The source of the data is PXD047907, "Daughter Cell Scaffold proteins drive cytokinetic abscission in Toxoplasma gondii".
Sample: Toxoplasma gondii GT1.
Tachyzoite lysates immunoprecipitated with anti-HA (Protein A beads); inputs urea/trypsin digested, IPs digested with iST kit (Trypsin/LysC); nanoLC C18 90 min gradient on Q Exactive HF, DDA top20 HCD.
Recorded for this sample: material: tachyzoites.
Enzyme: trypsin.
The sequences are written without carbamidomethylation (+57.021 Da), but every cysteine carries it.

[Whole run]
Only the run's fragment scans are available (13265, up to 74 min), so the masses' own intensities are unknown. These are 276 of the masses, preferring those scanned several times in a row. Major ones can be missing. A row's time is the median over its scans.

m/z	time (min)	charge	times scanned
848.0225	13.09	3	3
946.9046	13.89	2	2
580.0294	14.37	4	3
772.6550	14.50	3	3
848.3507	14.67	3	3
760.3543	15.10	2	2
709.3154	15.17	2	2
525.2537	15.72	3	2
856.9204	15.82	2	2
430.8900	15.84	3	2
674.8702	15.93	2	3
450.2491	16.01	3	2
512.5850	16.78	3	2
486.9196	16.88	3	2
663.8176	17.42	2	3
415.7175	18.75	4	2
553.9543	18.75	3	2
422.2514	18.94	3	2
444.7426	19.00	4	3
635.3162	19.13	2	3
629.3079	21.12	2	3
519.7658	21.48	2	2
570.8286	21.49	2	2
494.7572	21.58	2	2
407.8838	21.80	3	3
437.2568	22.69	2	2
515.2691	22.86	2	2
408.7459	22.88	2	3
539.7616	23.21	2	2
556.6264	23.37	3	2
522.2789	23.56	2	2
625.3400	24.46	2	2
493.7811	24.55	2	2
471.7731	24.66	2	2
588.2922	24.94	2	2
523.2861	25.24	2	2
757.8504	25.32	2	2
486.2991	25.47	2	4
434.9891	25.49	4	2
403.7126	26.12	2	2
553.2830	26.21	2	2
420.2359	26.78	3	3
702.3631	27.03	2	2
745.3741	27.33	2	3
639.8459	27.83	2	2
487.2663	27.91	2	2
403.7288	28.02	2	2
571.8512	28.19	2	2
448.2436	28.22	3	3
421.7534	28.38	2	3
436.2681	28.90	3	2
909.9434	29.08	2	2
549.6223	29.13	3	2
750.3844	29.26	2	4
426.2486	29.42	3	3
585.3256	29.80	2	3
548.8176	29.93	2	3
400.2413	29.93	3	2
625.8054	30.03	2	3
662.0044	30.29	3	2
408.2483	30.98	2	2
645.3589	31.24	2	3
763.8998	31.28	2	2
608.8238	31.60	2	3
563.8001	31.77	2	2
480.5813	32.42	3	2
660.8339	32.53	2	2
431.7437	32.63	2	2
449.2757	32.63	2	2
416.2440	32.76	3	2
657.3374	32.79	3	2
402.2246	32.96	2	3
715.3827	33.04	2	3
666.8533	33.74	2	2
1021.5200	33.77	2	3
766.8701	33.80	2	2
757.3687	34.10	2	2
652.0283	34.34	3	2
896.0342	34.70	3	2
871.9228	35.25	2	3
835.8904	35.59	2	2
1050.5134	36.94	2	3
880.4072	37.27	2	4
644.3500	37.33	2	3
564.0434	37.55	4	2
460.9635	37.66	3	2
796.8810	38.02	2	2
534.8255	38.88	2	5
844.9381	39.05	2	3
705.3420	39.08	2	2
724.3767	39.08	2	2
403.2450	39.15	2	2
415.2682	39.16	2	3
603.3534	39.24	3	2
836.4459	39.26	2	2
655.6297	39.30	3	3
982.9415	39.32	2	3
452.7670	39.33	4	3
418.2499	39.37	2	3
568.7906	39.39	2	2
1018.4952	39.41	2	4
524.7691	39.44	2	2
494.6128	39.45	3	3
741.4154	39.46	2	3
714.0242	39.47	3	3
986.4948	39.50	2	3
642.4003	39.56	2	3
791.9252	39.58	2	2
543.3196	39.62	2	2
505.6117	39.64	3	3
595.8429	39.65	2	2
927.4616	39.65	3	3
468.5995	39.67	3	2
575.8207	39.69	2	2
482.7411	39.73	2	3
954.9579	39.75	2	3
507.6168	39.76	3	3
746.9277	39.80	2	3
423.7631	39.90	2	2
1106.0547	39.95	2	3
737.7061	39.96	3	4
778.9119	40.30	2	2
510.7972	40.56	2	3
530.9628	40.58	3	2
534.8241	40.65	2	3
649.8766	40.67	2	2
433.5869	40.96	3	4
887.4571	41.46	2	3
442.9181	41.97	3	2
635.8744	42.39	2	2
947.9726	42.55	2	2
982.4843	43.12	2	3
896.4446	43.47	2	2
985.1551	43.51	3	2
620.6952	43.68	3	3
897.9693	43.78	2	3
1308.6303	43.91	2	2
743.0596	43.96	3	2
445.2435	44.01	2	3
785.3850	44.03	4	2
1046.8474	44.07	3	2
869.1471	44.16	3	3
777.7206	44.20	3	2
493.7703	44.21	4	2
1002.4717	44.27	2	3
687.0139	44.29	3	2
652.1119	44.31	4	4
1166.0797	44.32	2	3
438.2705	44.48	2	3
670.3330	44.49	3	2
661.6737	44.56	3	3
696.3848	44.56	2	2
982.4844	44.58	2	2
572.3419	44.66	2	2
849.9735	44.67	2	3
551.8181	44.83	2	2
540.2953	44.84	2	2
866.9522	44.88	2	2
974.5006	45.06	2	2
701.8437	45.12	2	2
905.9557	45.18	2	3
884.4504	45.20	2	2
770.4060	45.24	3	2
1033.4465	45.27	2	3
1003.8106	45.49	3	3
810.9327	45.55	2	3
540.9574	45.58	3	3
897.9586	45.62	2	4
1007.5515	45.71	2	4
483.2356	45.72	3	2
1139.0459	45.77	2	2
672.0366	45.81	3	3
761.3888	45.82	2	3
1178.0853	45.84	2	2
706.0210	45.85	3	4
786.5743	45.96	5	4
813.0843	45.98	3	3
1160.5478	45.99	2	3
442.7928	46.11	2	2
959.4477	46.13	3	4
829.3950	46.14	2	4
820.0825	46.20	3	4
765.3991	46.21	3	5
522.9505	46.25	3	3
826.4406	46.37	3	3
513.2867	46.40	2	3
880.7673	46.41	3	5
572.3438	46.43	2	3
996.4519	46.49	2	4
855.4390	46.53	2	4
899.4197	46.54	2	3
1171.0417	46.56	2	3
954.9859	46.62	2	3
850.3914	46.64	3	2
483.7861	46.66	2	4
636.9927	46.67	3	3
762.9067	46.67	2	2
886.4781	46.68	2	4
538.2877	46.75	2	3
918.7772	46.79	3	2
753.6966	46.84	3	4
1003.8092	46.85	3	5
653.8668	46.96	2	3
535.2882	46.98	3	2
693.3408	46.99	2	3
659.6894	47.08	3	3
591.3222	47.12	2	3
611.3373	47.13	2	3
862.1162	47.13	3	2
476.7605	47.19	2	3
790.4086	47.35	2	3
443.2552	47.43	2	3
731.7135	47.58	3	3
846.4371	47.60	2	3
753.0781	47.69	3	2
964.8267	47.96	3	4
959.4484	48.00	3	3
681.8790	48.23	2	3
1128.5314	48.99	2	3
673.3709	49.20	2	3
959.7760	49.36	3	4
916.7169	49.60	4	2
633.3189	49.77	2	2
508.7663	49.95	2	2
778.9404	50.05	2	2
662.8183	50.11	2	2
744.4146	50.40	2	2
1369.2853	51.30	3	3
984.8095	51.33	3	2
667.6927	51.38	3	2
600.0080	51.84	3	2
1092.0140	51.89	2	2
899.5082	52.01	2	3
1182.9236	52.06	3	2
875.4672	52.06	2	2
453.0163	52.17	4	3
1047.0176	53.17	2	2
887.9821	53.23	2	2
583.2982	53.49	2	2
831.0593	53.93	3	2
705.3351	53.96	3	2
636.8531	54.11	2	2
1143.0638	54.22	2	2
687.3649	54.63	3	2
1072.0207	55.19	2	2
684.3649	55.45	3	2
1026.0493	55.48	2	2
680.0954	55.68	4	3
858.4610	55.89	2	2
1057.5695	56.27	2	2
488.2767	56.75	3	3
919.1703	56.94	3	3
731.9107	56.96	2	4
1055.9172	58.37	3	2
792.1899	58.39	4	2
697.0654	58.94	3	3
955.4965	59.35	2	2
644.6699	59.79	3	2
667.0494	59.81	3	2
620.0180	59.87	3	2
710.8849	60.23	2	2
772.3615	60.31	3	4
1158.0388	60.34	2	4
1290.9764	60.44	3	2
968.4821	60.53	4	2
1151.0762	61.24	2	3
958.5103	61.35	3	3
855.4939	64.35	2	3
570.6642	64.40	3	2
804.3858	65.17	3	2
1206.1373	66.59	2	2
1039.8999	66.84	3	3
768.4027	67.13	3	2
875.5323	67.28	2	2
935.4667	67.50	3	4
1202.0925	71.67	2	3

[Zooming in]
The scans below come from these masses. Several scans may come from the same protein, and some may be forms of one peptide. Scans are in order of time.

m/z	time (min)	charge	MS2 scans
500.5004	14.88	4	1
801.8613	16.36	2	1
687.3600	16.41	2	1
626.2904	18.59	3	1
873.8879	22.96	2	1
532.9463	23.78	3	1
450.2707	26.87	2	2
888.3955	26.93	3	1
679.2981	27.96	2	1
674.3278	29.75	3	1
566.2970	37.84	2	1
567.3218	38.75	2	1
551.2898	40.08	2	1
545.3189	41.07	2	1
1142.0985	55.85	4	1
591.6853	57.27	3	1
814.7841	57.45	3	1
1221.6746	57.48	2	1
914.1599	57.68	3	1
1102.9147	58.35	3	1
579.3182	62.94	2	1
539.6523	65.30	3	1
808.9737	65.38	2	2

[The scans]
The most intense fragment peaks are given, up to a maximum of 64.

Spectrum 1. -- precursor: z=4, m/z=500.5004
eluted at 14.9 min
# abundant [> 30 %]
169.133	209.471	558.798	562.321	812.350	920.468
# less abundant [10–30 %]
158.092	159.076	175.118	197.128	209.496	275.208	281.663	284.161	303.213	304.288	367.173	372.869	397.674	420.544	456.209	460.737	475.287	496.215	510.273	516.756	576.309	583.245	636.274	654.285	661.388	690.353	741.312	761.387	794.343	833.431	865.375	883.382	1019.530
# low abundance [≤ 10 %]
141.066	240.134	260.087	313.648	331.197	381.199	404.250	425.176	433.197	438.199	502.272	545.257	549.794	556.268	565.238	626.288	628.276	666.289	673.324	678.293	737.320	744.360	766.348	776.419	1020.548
Candidate peptides:
1) ASAHESATGAPVSGDVSAEKK - 99%
From: Uncharacterized protein (TGGT1_295370, A0A125YJ92)
Labelled peaks: 275.208 -> y_2 +KK, 404.250 -> y_3 +E, 475.287 -> y_4 +A, 562.321 -> y_5 +S, 281.663 -> y_5++, 661.388 -> y_6 +V, 331.197 -> y_6++, 776.419 -> y_7 +D, 833.431 -> y_8 +G, 920.468 -> y_9 +S, 460.737 -> y_9++, 1019.530 -> y_10 +V, 510.273 -> y_10++, 558.798 -> y_11++ +P, 372.869 -> y_11+++, 159.076 -> b_2 +AS, 367.173 -> b_4 +AH, 496.215 -> b_5 +E, 583.245 -> b_6 +S, 654.285 -> b_7 +A, 812.350 -> b_9 +TG, 883.382 -> b_10 +A, 549.794 -> y_11-H2O++, 141.066 -> b_2-H2O, 565.238 -> b_6-H2O, 636.274 -> b_7-H2O, 737.320 -> b_8-H2O, 794.343 -> b_9-H2O, 397.674 -> b_9-H2O++, 865.375 -> b_10-H2O, 433.197 -> b_10-H2O++, 626.288 -> a_7, 169.133 -> int PV-CO, 197.128 -> int PV, 260.087 -> int SGD, 284.161 -> int PVS, 425.176 -> int SAHE, 456.209 -> int PVSGD

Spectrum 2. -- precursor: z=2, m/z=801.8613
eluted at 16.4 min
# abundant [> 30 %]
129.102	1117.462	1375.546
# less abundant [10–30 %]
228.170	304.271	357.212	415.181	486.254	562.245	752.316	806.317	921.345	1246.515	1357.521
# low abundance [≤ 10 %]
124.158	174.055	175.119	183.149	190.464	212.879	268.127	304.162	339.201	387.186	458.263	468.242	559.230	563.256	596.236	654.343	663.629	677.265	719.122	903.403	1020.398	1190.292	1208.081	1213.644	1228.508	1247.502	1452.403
Candidate peptides:
1) VKEEPVDEDEEER - 99%
From: rRNA pseudouridine synthase (TGGT1_214210, A0A125YRK0)
Labelled peaks: 175.119 -> y_1 +R, 304.162 -> y_2 +E, 562.245 -> y_4 +EE, 677.265 -> y_5 +D, 806.317 -> y_6 +E, 921.345 -> y_7 +D, 1020.398 -> y_8 +V, 1117.462 -> y_9 +P, 559.230 -> y_9++, 1246.515 -> y_10 +E, 1375.546 -> y_11 +E, 752.316 -> y_12++ +K, 228.170 -> b_2 +VK, 357.212 -> b_3 +E, 486.254 -> b_4 +E, 1228.508 -> y_10-H2O, 1357.521 -> y_11-H2O, 339.201 -> b_3-H2O, 468.242 -> b_4-H2O, 458.263 -> a_4, 387.186 -> int KEE

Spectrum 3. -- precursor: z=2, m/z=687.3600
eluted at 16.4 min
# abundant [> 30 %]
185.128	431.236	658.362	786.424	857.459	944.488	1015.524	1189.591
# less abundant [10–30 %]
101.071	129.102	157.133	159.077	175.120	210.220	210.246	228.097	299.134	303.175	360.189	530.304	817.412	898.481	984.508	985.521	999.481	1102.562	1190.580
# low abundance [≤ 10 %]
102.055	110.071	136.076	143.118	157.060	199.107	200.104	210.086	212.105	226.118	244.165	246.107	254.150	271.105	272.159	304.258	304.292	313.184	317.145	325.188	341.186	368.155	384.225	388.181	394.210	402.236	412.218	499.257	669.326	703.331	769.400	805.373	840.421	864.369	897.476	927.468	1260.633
Candidate peptides:
1) LASSASAQQVQQR - 99%
From: ATP-dependent RNA helicase (TGGT1_205540, S7UV16)
Labelled peaks: 175.120 -> y_1 +R, 303.175 -> y_2 +Q, 431.236 -> y_3 +Q, 530.304 -> y_4 +V, 658.362 -> y_5 +Q, 786.424 -> y_6 +Q, 857.459 -> y_7 +A, 944.488 -> y_8 +S, 1015.524 -> y_9 +A, 1102.562 -> y_10 +S, 1189.591 -> y_11 +S, 1260.633 -> y_12 +A, 185.128 -> b_2 +LA, 272.159 -> b_3 +S, 769.400 -> y_6-NH3, 840.421 -> y_7-NH3, 927.468 -> y_8-NH3, 254.150 -> b_3-H2O, 341.186 -> b_4-H2O, 412.218 -> b_5-H2O, 499.257 -> b_6-H2O, 157.133 -> a_2, 244.165 -> a_3, 159.077 -> int AS, 200.104 -> int AQ, 228.097 -> int ASS-H2O, 246.107 -> int ASS, 317.145 -> int ASSA, 101.071 -> immonium Q

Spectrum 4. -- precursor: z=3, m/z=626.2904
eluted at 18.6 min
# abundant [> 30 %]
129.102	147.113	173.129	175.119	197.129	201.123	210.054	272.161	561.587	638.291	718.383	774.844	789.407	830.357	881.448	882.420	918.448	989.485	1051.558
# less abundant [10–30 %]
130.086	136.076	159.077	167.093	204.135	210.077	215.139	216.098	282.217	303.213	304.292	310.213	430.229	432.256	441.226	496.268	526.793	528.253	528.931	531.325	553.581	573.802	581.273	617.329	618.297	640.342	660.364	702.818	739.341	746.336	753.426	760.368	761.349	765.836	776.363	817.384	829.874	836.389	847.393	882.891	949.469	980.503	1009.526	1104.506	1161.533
Candidate peptides:
1) LSQGSENGDAEEEVREK - 99%
From: rRNA pseudouridine synthase (TGGT1_214210, A0A125YRK0)
Labelled peaks: 147.113 -> y_1 +K, 432.256 -> y_3 +RE, 531.325 -> y_4 +V, 660.364 -> y_5 +E, 789.407 -> y_6 +E, 918.448 -> y_7 +E, 989.485 -> y_8 +A, 1104.506 -> y_9 +D, 1161.533 -> y_10 +G, 581.273 -> y_10++, 638.291 -> y_11++ +N, 702.818 -> y_12++ +E, 746.336 -> y_13++ +S, 774.844 -> y_14++ +G, 201.123 -> b_2 +LS, 129.102 -> y_1-H2O, 130.086 -> y_1-NH3, 765.836 -> y_14-H2O++, 829.874 -> y_15-H2O++, 830.357 -> y_15-NH3++, 173.129 -> a_2
Likely also present: TVAVYGGSDVKR [z=2] - 175.119 -> y_1, 272.161 -> b_3, 303.213 -> y_2, 718.383 -> y_7, 881.448 -> y_8, 1051.558 -> y_10

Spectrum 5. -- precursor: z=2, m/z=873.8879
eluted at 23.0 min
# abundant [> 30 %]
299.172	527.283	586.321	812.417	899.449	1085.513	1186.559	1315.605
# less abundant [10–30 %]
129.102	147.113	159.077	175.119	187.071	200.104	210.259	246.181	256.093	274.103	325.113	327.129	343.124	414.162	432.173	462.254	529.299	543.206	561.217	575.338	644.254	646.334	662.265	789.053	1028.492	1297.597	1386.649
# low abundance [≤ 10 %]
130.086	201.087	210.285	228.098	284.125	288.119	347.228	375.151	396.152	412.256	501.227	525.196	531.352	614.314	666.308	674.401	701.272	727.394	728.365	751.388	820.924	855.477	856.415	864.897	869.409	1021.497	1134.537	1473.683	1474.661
Candidate peptides:
1) DASSAETGESPEGPGEVK - 99%
From: Bromodomain-containing protein (TGGT1_263580, A0A125YZ61)
Labelled peaks: 147.113 -> y_1 +K, 246.181 -> y_2 +V, 529.299 -> y_5 +PGE, 586.321 -> y_6 +G, 812.417 -> y_8 +PE, 899.449 -> y_9 +S, 1028.492 -> y_10 +E, 1085.513 -> y_11 +G, 1186.559 -> y_12 +T, 1315.605 -> y_13 +E, 1386.649 -> y_14 +A, 1473.683 -> y_15 +S, 187.071 -> b_2 +DA, 274.103 -> b_3 +S, 432.173 -> b_5 +SA, 561.217 -> b_6 +E, 662.265 -> b_7 +T, 129.102 -> y_1-H2O, 130.086 -> y_1-NH3, 1297.597 -> y_13-H2O, 256.093 -> b_3-H2O, 343.124 -> b_4-H2O, 414.162 -> b_5-H2O, 543.206 -> b_6-H2O, 644.254 -> b_7-H2O, 701.272 -> b_8-H2O, 159.077 -> a_2, 201.087 -> int AE, 284.125 -> int PEG, 288.119 -> int SAE, 375.151 -> int SSAE

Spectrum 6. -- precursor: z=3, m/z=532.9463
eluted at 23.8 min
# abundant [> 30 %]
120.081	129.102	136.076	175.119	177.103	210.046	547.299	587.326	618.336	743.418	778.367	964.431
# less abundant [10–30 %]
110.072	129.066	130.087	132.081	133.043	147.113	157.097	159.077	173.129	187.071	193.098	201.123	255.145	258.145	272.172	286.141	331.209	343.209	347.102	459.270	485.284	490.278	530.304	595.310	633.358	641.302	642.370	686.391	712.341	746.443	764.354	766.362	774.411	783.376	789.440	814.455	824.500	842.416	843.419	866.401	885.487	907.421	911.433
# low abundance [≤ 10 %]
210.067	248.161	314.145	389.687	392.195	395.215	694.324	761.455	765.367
Candidate peptides:
1) GAGGAGAQAAAAGVGAQGVR - 99%
From: Bromodomain-containing protein (TGGT1_263580, A0A125YZ61)
Labelled peaks: 175.119 -> y_1 +R, 331.209 -> y_3 +GV, 459.270 -> y_4 +Q, 530.304 -> y_5 +A, 587.326 -> y_6 +G, 686.391 -> y_7 +V, 743.418 -> y_8 +G, 814.455 -> y_9 +A, 885.487 -> y_10 +A, 129.066 -> b_2 +GA, 314.145 -> b_5 +GGA, 641.302 -> b_9, 712.341 -> b_10 +A, 783.376 -> b_11 +A, 911.433 -> b_13 +AG, 694.324 -> b_10-H2O, 765.367 -> b_11-H2O
Likely also present: VGECAGFAPR [z=2] - 157.097 -> b_2, 272.172 -> y_2, 286.141 -> b_3, 343.209 -> y_3, 490.278 -> y_4, 547.299 -> y_5, 618.336 -> y_6, 778.367 -> y_7, 964.431 -> y_9

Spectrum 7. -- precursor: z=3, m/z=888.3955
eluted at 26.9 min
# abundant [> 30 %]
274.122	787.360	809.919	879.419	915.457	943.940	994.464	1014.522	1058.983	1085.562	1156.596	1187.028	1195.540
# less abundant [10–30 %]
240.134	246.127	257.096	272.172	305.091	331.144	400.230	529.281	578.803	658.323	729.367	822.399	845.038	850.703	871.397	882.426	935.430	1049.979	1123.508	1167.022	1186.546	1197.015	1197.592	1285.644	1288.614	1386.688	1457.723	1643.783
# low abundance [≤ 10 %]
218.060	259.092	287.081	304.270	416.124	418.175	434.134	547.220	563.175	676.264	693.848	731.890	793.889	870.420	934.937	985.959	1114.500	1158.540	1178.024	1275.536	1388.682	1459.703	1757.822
Candidate peptides:
1) LCGSEETENGEATEAAVKEEEQPR - 99%
From: rRNA pseudouridine synthase (TGGT1_214210, A0A125YRK0)
Labelled peaks: 272.172 -> y_2 +PR, 400.230 -> y_3 +Q, 658.323 -> y_5 +EE, 787.360 -> y_6 +E, 915.457 -> y_7 +K, 1014.522 -> y_8 +V, 1085.562 -> y_9 +A, 1156.596 -> y_10 +A, 578.803 -> y_10++, 1285.644 -> y_11 +E, 1386.688 -> y_12 +T, 693.848 -> y_12++, 1457.723 -> y_13 +A, 729.367 -> y_13++, 793.889 -> y_14++ +E, 1643.783 -> y_15 +G, 822.399 -> y_15++, 1757.822 -> y_16 +N, 879.419 -> y_16++, 943.940 -> y_17++ +E, 994.464 -> y_18++ +T, 1058.983 -> y_19++ +E, 1123.508 -> y_20++ +E, 1167.022 -> y_21++ +S, 1195.540 -> y_22++ +G, 850.703 -> y_23+++ +C, 274.122 -> b_2 +LC, 331.144 -> b_3 +G, 418.175 -> b_4 +S, 547.220 -> b_5 +E, 676.264 -> b_6 +E, 870.420 -> y_16-H2O++, 934.937 -> y_17-H2O++, 935.430 -> y_17-NH3++, 985.959 -> y_18-NH3++, 1049.979 -> y_19-H2O++, 1114.500 -> y_20-H2O++, 1187.028 -> y_22-NH3++, 246.127 -> a_2, 218.060 -> int CG, 259.092 -> int EE, 287.081 -> int CGS-H2O, 305.091 -> int CGS, 434.134 -> int CGSE

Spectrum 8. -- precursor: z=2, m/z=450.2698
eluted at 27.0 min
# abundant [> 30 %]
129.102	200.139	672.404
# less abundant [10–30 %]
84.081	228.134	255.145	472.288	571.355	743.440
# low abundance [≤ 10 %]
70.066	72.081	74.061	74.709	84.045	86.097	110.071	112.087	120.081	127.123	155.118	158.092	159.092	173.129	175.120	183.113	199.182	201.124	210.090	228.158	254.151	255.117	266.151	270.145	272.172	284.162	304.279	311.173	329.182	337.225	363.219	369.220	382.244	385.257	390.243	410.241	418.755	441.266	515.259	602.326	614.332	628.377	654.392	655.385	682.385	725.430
Candidate peptides:
1) GVATVSLPR - 99%
From: CorA family Mg2+ transporter protein (TGGT1_235402, S7URR7)
Labelled peaks: 175.120 -> y_1 +R, 272.172 -> y_2 +P, 385.257 -> y_3 +L, 472.288 -> y_4 +S, 571.355 -> y_5 +V, 672.404 -> y_6 +T, 743.440 -> y_7 +A, 228.134 -> b_3 +GVA, 329.182 -> b_4 +T, 158.092 -> y_1-NH3, 255.145 -> y_2-NH3, 654.392 -> y_6-H2O, 655.385 -> y_6-NH3, 363.219 -> y_7-H2O++, 311.173 -> b_4-H2O, 410.241 -> b_5-H2O, 129.102 -> a_2, 200.139 -> a_3, 441.266 -> parent-H2O++, 173.129 -> int TV-CO, 183.113 -> int TV-H2O, 201.124 -> int TV, 70.066 -> immonium P, 72.081 -> immonium V, 74.061 -> immonium T, 86.097 -> immonium L/I, 112.087 -> immonium R-NH3

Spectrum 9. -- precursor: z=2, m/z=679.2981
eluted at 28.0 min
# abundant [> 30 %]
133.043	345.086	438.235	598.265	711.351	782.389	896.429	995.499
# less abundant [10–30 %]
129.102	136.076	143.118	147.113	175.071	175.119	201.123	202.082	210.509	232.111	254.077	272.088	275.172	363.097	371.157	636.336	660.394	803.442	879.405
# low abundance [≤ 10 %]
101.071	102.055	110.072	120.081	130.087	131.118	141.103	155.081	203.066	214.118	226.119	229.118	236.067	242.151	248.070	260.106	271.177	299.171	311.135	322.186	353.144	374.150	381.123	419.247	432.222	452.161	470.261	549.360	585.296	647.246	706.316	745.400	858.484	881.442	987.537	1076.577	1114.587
Candidate peptides:
1) DSCVNAICYGAK - 99%
From: rRNA pseudouridine synthase (TGGT1_214210, A0A125YRK0)
Labelled peaks: 147.113 -> y_1 +K, 275.172 -> y_3 +GA, 438.235 -> y_4 +Y, 598.265 -> y_5 +C, 711.351 -> y_6 +I, 782.389 -> y_7 +A, 896.429 -> y_8 +N, 995.499 -> y_9 +V, 203.066 -> b_2 +DS, 363.097 -> b_3 +C, 647.246 -> b_6 +VNA, 129.102 -> y_1-H2O, 130.087 -> y_1-NH3, 201.123 -> y_2-NH3, 879.405 -> y_8-NH3, 345.086 -> b_3-H2O, 175.071 -> a_2, 214.118 -> int VN, 232.111 -> int CV-CO, 248.070 -> int SC, 260.106 -> int CV, 299.171 -> int NAI, 374.150 -> int CVN, 381.123 -> int CYG, 452.161 -> int CYGA, 133.043 -> immonium C(cam), 136.076 -> immonium Y

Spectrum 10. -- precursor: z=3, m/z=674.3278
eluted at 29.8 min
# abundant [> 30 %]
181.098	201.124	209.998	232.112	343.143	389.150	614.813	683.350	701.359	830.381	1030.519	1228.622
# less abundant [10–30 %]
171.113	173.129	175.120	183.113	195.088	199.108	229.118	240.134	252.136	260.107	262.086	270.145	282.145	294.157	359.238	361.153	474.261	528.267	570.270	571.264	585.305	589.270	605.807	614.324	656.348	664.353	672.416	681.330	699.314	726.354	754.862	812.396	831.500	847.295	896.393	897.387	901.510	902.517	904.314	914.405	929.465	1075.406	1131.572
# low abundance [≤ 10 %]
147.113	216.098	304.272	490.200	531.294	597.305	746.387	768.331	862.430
Candidate peptides: no confident match

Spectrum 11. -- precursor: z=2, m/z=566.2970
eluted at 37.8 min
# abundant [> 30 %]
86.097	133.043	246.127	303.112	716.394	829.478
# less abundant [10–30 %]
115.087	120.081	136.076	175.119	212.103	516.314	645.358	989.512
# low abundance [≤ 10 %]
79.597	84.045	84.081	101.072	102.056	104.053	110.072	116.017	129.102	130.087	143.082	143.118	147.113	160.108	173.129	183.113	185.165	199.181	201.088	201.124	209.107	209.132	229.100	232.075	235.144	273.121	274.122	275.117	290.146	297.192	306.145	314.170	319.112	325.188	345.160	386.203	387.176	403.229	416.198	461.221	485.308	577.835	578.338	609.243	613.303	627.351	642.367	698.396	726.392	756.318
Candidate peptides:
1) AACIAEILDR - 99%
From: Bromodomain-containing protein (TGGT1_263580, A0A125YZ61)
Labelled peaks: 175.119 -> y_1 +R, 290.146 -> y_2 +D, 403.229 -> y_3 +L, 516.314 -> y_4 +I, 645.358 -> y_5 +E, 716.394 -> y_6 +A, 829.478 -> y_7 +I, 989.512 -> y_8 +C, 143.082 -> b_2 +AA, 303.112 -> b_3 +C, 416.198 -> b_4 +I, 273.121 -> y_2-NH3, 386.203 -> y_3-NH3, 627.351 -> y_5-H2O, 115.087 -> a_2, 275.117 -> a_3, 201.088 -> int AE, 232.075 -> int AC, 246.127 -> int CI-CO, 274.122 -> int CI, 314.170 -> int IAE, 345.160 -> int ACI, 84.045 -> immonium E-H2O, 86.097 -> immonium L/I, 102.056 -> immonium E, 133.043 -> immonium C(cam)

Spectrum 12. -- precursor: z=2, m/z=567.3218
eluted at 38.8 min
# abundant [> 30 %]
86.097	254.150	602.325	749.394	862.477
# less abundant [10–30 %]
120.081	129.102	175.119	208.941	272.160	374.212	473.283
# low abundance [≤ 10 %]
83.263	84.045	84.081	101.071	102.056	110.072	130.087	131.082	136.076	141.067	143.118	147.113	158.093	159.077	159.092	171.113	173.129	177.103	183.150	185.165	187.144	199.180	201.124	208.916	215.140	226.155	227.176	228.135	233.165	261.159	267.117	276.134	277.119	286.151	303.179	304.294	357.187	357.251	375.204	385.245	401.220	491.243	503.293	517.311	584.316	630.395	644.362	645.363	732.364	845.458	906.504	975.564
Candidate peptides:
1) GTLLFEVAQR - 99%
From: Bromodomain-containing protein (TGGT1_263580, A0A125YZ61)
Labelled peaks: 175.119 -> y_1 +R, 303.179 -> y_2 +Q, 374.212 -> y_3 +A, 473.283 -> y_4 +V, 602.325 -> y_5 +E, 749.394 -> y_6 +F, 375.204 -> y_6++, 862.477 -> y_7 +L, 975.564 -> y_8 +L, 159.077 -> b_2 +GT, 272.160 -> b_3 +L, 385.245 -> b_4 +L, 158.093 -> y_1-NH3, 286.151 -> y_2-NH3, 357.187 -> y_3-NH3, 584.316 -> y_5-H2O, 732.364 -> y_6-NH3, 845.458 -> y_7-NH3, 141.067 -> b_2-H2O, 254.150 -> b_3-H2O, 131.082 -> a_2, 357.251 -> a_4, 143.118 -> int VA-CO, 171.113 -> int VA, 187.144 -> int TL-CO, 199.180 -> int LL-CO, 215.140 -> int TL, 227.176 -> int LL, 233.165 -> int LF-CO, 261.159 -> int LF, 277.119 -> int FE, 84.045 -> immonium E-H2O, 86.097 -> immonium L/I, 101.071 -> immonium Q, 102.056 -> immonium E, 120.081 -> immonium F

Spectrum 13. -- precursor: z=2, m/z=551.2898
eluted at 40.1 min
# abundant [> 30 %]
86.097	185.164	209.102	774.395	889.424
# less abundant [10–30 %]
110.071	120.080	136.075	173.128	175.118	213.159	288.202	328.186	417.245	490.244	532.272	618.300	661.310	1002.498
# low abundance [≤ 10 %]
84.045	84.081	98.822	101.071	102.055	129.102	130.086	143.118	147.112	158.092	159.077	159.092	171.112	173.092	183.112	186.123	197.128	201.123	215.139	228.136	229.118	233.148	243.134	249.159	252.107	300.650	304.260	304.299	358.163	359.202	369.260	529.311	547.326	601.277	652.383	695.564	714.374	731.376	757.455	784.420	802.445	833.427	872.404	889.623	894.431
Candidate peptides:
1) VLDLEDELR - 99%
From: Uncharacterized protein (TGGT1_295370, A0A125YJ92)
Labelled peaks: 175.118 -> y_1 +R, 288.202 -> y_2 +L, 417.245 -> y_3 +E, 532.272 -> y_4 +D, 661.310 -> y_5 +E, 774.395 -> y_6 +L, 889.424 -> y_7 +D, 1002.498 -> y_8 +L, 213.159 -> b_2 +VL, 328.186 -> b_3 +D, 158.092 -> y_1-NH3, 872.404 -> y_7-NH3, 185.164 -> a_2, 201.123 -> int LD-CO, 215.139 -> int LE-CO, 229.118 -> int LD, 243.134 -> int LE, 84.045 -> immonium E-H2O, 86.097 -> immonium L/I, 102.055 -> immonium E
Likely also present: KFLGTPIYLQMPSR [z=3] - 359.202 -> y_3, 490.244 -> y_4, 547.326 -> b_5, 618.300 -> y_5, 757.455 -> b_7

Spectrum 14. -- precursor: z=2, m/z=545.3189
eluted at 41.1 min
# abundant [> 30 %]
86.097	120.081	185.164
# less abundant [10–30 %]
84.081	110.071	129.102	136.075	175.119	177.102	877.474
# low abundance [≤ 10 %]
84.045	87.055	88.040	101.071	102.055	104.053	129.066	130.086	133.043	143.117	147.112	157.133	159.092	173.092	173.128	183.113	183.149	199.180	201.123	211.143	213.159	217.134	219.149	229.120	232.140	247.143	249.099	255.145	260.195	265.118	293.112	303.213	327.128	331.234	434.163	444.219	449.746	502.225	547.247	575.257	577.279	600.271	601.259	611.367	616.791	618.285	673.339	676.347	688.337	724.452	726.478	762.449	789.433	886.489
Candidate peptides: no confident match

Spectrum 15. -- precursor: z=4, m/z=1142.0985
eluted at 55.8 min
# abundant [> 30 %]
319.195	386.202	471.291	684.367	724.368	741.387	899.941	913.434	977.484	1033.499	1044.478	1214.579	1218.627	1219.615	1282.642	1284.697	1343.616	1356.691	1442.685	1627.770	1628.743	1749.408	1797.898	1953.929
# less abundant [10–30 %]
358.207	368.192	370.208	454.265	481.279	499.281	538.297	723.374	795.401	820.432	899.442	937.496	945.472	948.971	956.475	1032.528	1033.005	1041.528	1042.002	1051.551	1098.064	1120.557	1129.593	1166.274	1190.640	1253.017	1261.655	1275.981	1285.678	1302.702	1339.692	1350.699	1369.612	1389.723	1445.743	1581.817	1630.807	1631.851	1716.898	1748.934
Candidate peptides: none found

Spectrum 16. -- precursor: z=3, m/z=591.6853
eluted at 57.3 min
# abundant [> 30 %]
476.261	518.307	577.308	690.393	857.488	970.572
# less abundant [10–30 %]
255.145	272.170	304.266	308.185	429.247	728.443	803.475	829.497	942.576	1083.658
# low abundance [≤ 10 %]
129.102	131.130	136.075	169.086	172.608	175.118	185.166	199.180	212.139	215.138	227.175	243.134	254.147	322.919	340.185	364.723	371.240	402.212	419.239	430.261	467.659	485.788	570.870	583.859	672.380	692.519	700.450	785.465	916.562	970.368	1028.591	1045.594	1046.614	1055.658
Candidate peptides:
1) RTIFPLELLLTGFPR - 99%
From: rRNA pseudouridine synthase (TGGT1_214210, A0A125YRK0)
Labelled peaks: 175.118 -> y_1 +R, 272.170 -> y_2 +P, 419.239 -> y_3 +F, 476.261 -> y_4 +G, 577.308 -> y_5 +T, 690.393 -> y_6 +L, 803.475 -> y_7 +L, 916.562 -> y_8 +L, 1045.594 -> y_9 +E, 371.240 -> b_3 +RTI, 518.307 -> b_4 +F, 308.185 -> b_5++ +P, 728.443 -> b_6 +L, 364.723 -> b_6++, 857.488 -> b_7 +E, 429.247 -> b_7++, 970.572 -> b_8 +L, 485.788 -> b_8++, 1083.658 -> b_9 +L, 255.145 -> y_2-NH3, 402.212 -> y_3-NH3, 672.380 -> y_6-H2O, 785.465 -> y_7-H2O, 700.450 -> a_6, 942.576 -> a_8, 1055.658 -> a_9, 199.180 -> int LL-CO, 215.138 -> int TI, 227.175 -> int LL, 243.134 -> int LE, 340.185 -> int PLE

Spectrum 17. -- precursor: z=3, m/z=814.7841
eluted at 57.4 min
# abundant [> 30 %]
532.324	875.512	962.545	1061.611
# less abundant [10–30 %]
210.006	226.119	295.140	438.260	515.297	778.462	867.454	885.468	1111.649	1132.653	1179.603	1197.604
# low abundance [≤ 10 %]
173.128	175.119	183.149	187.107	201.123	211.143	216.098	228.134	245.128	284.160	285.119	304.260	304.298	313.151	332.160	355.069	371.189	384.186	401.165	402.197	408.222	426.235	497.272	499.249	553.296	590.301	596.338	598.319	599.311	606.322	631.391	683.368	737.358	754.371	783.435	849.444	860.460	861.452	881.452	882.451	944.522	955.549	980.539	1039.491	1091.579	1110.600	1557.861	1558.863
Candidate peptides:
1) VSGASPVSSLPGASLAVSPFVPLFR - 99%
From: Bromodomain-containing protein (TGGT1_263580, A0A125YZ61)
Labelled peaks: 175.119 -> y_1 +R, 532.324 -> y_4 +PLF, 631.391 -> y_5 +V, 778.462 -> y_6 +F, 875.512 -> y_7 +P, 438.260 -> y_7++, 962.545 -> y_8 +S, 1061.611 -> y_9 +V, 1132.653 -> y_10 +A, 1557.861 -> y_15, 187.107 -> b_2 +VS, 402.197 -> b_5 +GAS, 499.249 -> b_6 +P, 598.319 -> b_7 +V, 885.468 -> b_10 +SSL, 1197.604 -> b_14, 515.297 -> y_4-NH3, 226.119 -> b_3-H2O, 384.186 -> b_5-H2O, 754.371 -> b_9-H2O, 867.454 -> b_10-H2O, 1179.603 -> b_14-H2O, 173.128 -> int SL-CO, 183.149 -> int LP-CO, 201.123 -> int SL, 211.143 -> int LP, 216.098 -> int SGA, 245.128 -> int PF, 284.160 -> int SPV, 313.151 -> int GASP, 332.160 -> int SPF, 371.189 -> int SPVS, 426.235 -> int PGASL, 497.272 -> int PGASLA, 1558.863 -> y_15 M+1

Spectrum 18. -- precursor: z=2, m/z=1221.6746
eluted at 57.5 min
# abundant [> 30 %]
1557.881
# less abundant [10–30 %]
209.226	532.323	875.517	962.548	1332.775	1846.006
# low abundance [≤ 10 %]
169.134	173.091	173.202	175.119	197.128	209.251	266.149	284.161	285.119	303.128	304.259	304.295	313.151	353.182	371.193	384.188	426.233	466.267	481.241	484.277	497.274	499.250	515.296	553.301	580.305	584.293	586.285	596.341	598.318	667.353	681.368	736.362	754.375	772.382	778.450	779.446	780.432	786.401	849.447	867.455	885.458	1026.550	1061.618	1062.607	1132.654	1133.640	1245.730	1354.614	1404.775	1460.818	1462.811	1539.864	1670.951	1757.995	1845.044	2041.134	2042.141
The same neutral mass as scan 17, at another charge and at about the same time. The peaks in common include that scan's y_1, y_4, y_6, y_7, y_8, y_9, y_10 and y_15.
Candidate peptides:
1) VSGASPVSSLPGASLAVSPFVPLFR - 99%
From: Bromodomain-containing protein (TGGT1_263580, A0A125YZ61)
Labelled peaks: 175.119 -> y_1 +R, 532.323 -> y_4 +PLF, 778.450 -> y_6 +FV, 875.517 -> y_7 +P, 962.548 -> y_8 +S, 1061.618 -> y_9 +V, 1132.654 -> y_10 +A, 1245.730 -> y_11 +L, 1332.775 -> y_12 +S, 1460.818 -> y_14 +GA, 1557.881 -> y_15 +P, 779.446 -> y_15++, 1670.951 -> y_16 +L, 1757.995 -> y_17 +S, 1845.044 -> y_18 +S, 2041.134 -> y_20 +PV, 499.250 -> b_6, 598.318 -> b_7 +V, 772.382 -> b_9 +SS, 885.458 -> b_10 +L, 515.296 -> y_4-NH3, 1539.864 -> y_15-H2O, 384.188 -> b_5-H2O, 481.241 -> b_6-H2O, 580.305 -> b_7-H2O, 667.353 -> b_8-H2O, 754.375 -> b_9-H2O, 867.455 -> b_10-H2O, 1462.811 -> b_17-H2O, 169.134 -> int PV-CO, 197.128 -> int PV, 266.149 -> int SPV-H2O, 284.161 -> int SPV, 303.128 -> int SGAS, 313.151 -> int GASP, 371.193 -> int SPVS, 426.233 -> int PGASL, 484.277 -> int PVSSL, 497.274 -> int PGASLA, 2042.141 -> y_20 M+1

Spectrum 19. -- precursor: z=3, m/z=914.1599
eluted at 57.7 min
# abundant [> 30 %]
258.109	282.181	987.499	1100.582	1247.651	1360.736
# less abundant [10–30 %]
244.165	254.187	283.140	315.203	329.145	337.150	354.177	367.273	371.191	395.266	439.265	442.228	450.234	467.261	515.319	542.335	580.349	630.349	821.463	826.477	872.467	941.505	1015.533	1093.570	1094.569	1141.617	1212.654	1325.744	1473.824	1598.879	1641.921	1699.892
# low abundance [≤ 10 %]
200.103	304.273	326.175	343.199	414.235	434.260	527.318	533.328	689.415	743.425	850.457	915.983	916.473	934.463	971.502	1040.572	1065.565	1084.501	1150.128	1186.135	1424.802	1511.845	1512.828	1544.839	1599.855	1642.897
Candidate peptides:
1) GEAIALGVAQMTSSVIATVDHGVVSTVK - 99%
From: rRNA pseudouridine synthase (TGGT1_214210, A0A125YRK0)
Labelled peaks: 434.260 -> y_4, 533.328 -> y_5 +V, 689.415 -> y_7 +GV, 826.477 -> y_8 +H, 941.505 -> y_9 +D, 1040.572 -> y_10 +V, 1141.617 -> y_11 +T, 1212.654 -> y_12 +A, 1325.744 -> y_13 +I, 1424.802 -> y_14 +V, 1511.845 -> y_15 +S, 1598.879 -> y_16 +S, 1699.892 -> y_17 +T, 850.457 -> y_17++, 915.983 -> y_18++ +M, 1015.533 -> y_20++ +AQ, 1093.570 -> y_22++ +GV, 1150.128 -> y_23++ +L, 258.109 -> b_3 +GEA, 371.191 -> b_4 +I, 442.228 -> b_5 +A, 1599.855 -> b_17, 515.319 -> y_5-H2O, 971.502 -> y_19-NH3++, 343.199 -> a_4, 414.235 -> a_5

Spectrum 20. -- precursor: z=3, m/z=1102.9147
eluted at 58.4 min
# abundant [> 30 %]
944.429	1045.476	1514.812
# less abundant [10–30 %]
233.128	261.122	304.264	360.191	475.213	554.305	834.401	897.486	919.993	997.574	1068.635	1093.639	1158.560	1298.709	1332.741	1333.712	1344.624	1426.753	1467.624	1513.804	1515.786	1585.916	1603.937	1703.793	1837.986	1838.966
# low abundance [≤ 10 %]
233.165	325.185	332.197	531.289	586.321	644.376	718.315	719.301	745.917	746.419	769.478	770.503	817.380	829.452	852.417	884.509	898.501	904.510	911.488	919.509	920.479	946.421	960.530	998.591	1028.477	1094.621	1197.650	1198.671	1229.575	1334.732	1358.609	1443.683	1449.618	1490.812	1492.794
Candidate peptides:
1) FLAQALPLAHLVDTLPYVDALTPEQNEEAK - 90%
From: Breast carcinoma amplified sequence protein 2 (TGGT1_243620, S7VN78)
Labelled peaks: 944.429 -> y_8, 1045.476 -> y_9 +T, 1158.560 -> y_10 +L, 1344.624 -> y_12 +DA, 1443.683 -> y_13 +V, 1703.793 -> y_15 +PY, 852.417 -> y_15++, 332.197 -> b_3 +FLA, 531.289 -> b_5 +QA, 644.376 -> b_6 +L, 1490.812 -> b_14, 745.917 -> b_14++, 1603.937 -> b_15 +L, 1514.812 -> y_28-H2O++, 1585.916 -> b_15-H2O, 233.165 -> a_2, 360.191 -> int PYV, 475.213 -> int PYVD, 746.419 -> b_14++ M+1

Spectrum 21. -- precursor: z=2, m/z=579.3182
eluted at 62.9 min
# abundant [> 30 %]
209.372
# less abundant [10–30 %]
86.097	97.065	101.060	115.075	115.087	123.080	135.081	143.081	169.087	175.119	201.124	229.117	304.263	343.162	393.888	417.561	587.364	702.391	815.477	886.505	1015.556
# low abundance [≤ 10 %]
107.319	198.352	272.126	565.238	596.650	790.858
Candidate peptides: no confident match

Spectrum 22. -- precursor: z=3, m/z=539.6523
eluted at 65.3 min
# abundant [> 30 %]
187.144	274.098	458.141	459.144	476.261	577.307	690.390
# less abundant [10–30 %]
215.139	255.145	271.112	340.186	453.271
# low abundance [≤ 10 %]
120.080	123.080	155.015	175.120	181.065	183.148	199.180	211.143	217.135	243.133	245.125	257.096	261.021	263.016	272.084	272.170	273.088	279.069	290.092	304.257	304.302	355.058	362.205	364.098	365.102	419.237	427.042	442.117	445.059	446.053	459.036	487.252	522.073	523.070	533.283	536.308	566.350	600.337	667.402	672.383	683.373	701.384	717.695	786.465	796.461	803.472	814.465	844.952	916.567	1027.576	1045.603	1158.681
Relative to scan 16, this peptide measures about 156.10 Da lighter. Shared peaks include scan 16's y_2, y_3, y_4, y_5, y_6, y_7, y_8 and y_9. Shifted by that mass: scan 16's b_3 to 215.139 (b_2 here), b_4 to 362.205 (b_3 here), b_7 to 701.384 (b_6 here), b_8 to 814.465 (b_7 here).
Candidate peptides:
1) TIFPLELLLTGFPR - 99%
From: rRNA pseudouridine synthase (TGGT1_214210, A0A125YRK0)
Labelled peaks: 175.120 -> y_1 +R, 272.170 -> y_2 +P, 419.237 -> y_3 +F, 476.261 -> y_4 +G, 577.307 -> y_5 +T, 690.390 -> y_6 +L, 803.472 -> y_7 +L, 916.567 -> y_8 +L, 1045.603 -> y_9 +E, 1158.681 -> y_10 +L, 215.139 -> b_2 +TI, 362.205 -> b_3 +F, 701.384 -> b_6 +PLE, 814.465 -> b_7 +L, 255.145 -> y_2-NH3, 672.383 -> y_6-H2O, 1027.576 -> y_9-H2O, 683.373 -> b_6-H2O, 796.461 -> b_7-H2O, 187.144 -> a_2, 183.148 -> int PL-CO, 211.143 -> int PL, 217.135 -> int FP-CO, 243.133 -> int LE, 245.125 -> int FP, 340.186 -> int PLE, 453.271 -> int PLEL, 487.252 -> int FPLE, 566.350 -> int PLELL, 120.080 -> immonium F

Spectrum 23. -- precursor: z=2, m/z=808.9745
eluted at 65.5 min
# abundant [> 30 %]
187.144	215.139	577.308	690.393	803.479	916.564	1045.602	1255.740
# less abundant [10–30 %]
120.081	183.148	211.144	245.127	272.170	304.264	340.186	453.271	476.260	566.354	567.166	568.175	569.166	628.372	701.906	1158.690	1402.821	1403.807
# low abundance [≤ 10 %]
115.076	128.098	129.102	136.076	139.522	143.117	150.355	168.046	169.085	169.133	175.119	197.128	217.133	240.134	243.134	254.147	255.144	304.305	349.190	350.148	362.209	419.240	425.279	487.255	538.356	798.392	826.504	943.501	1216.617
The same neutral mass as scan 22, at another charge and at about the same time. The peaks in common include that scan's y_3, y_4, y_5, y_6, y_7, y_8, y_9 and y_10.
Candidate peptides:
1) TIFPLELLLTGFPR - 99%
From: rRNA pseudouridine synthase (TGGT1_214210, A0A125YRK0)
Labelled peaks: 175.119 -> y_1 +R, 272.170 -> y_2 +P, 419.240 -> y_3 +F, 476.260 -> y_4 +G, 577.308 -> y_5 +T, 690.393 -> y_6 +L, 803.479 -> y_7 +L, 916.564 -> y_8 +L, 1045.602 -> y_9 +E, 1158.690 -> y_10 +L, 1255.740 -> y_11 +P, 628.372 -> y_11++, 1402.821 -> y_12 +F, 701.906 -> y_12++, 215.139 -> b_2 +TI, 362.209 -> b_3 +F, 255.144 -> y_2-NH3, 197.128 -> b_2-H2O, 187.144 -> a_2, 183.148 -> int PL-CO, 211.144 -> int PL, 217.133 -> int FP-CO, 243.134 -> int LE, 245.127 -> int FP, 340.186 -> int PLE, 453.271 -> int PLEL, 487.255 -> int FPLE, 566.354 -> int PLELL, 120.081 -> immonium F

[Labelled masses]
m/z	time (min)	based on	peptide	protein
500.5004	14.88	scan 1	ASAHESATGAPVSGDVSAEKK	Uncharacterized protein (A0A125YJ92)
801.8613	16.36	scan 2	VKEEPVDEDEEER	rRNA pseudouridine synthase (A0A125YRK0)
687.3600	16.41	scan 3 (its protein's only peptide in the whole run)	LASSASAQQVQQR	ATP-dependent RNA helicase (S7UV16) (rests on one peptide)
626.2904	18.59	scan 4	LSQGSENGDAEEEVREK	rRNA pseudouridine synthase (A0A125YRK0)
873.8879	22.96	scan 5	DASSAETGESPEGPGEVK	Bromodomain-containing protein (A0A125YZ61)
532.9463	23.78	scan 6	GAGGAGAQAAAAGVGAQGVR	Bromodomain-containing protein (A0A125YZ61)
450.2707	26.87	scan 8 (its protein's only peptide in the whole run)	GVATVSLPR	CorA family Mg2+ transporter protein (S7URR7) (rests on one peptide)
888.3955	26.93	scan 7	LCGSEETENGEATEAAVKEEEQPR	rRNA pseudouridine synthase (A0A125YRK0)
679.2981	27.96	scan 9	DSCVNAICYGAK	rRNA pseudouridine synthase (A0A125YRK0)
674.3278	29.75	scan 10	unknown	-
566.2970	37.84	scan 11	AACIAEILDR	Bromodomain-containing protein (A0A125YZ61)
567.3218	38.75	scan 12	GTLLFEVAQR	Bromodomain-containing protein (A0A125YZ61)
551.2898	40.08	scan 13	VLDLEDELR	Uncharacterized protein (A0A125YJ92)
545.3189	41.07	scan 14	unknown	-
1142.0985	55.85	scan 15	unknown	-
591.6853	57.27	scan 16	RTIFPLELLLTGFPR	rRNA pseudouridine synthase (A0A125YRK0)
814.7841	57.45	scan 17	VSGASPVSSLPGASLAVSPFVPLFR	Bromodomain-containing protein (A0A125YZ61)
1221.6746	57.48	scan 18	VSGASPVSSLPGASLAVSPFVPLFR	Bromodomain-containing protein (A0A125YZ61)
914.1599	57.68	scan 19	GEAIALGVAQMTSSVIATVDHGVVSTVK	rRNA pseudouridine synthase (A0A125YRK0)
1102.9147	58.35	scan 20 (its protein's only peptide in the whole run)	FLAQALPLAHLVDTLPYVDALTPEQNEEAK	Breast carcinoma amplified sequence protein 2 (S7VN78) (rests on one peptide)
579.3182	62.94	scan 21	unknown	-
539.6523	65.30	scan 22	TIFPLELLLTGFPR	rRNA pseudouridine synthase (A0A125YRK0)
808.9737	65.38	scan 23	TIFPLELLLTGFPR	rRNA pseudouridine synthase (A0A125YRK0)

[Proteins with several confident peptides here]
- Scans 1 and 13: 2 peptides of Uncharacterized protein (TGGT1_295370, A0A125YJ92). These scans cover residues 86-106 and 172-180 of its 273 residues.
- Scans 2, 4, 7, 9, 16, 19, 22 and 23: 7 peptides of rRNA pseudouridine synthase (TGGT1_214210, A0A125YRK0). These scans cover residues 276-290, 295-306, 332-359, 414-450 and 477-493 of its 505 residues.
- Scans 5, 6, 11, 12, 17 and 18: 5 peptides of Bromodomain-containing protein (TGGT1_263580, A0A125YZ61). These scans cover residues 38-62, 120-129, 204-213, 278-297 and 633-650 of its 714 residues.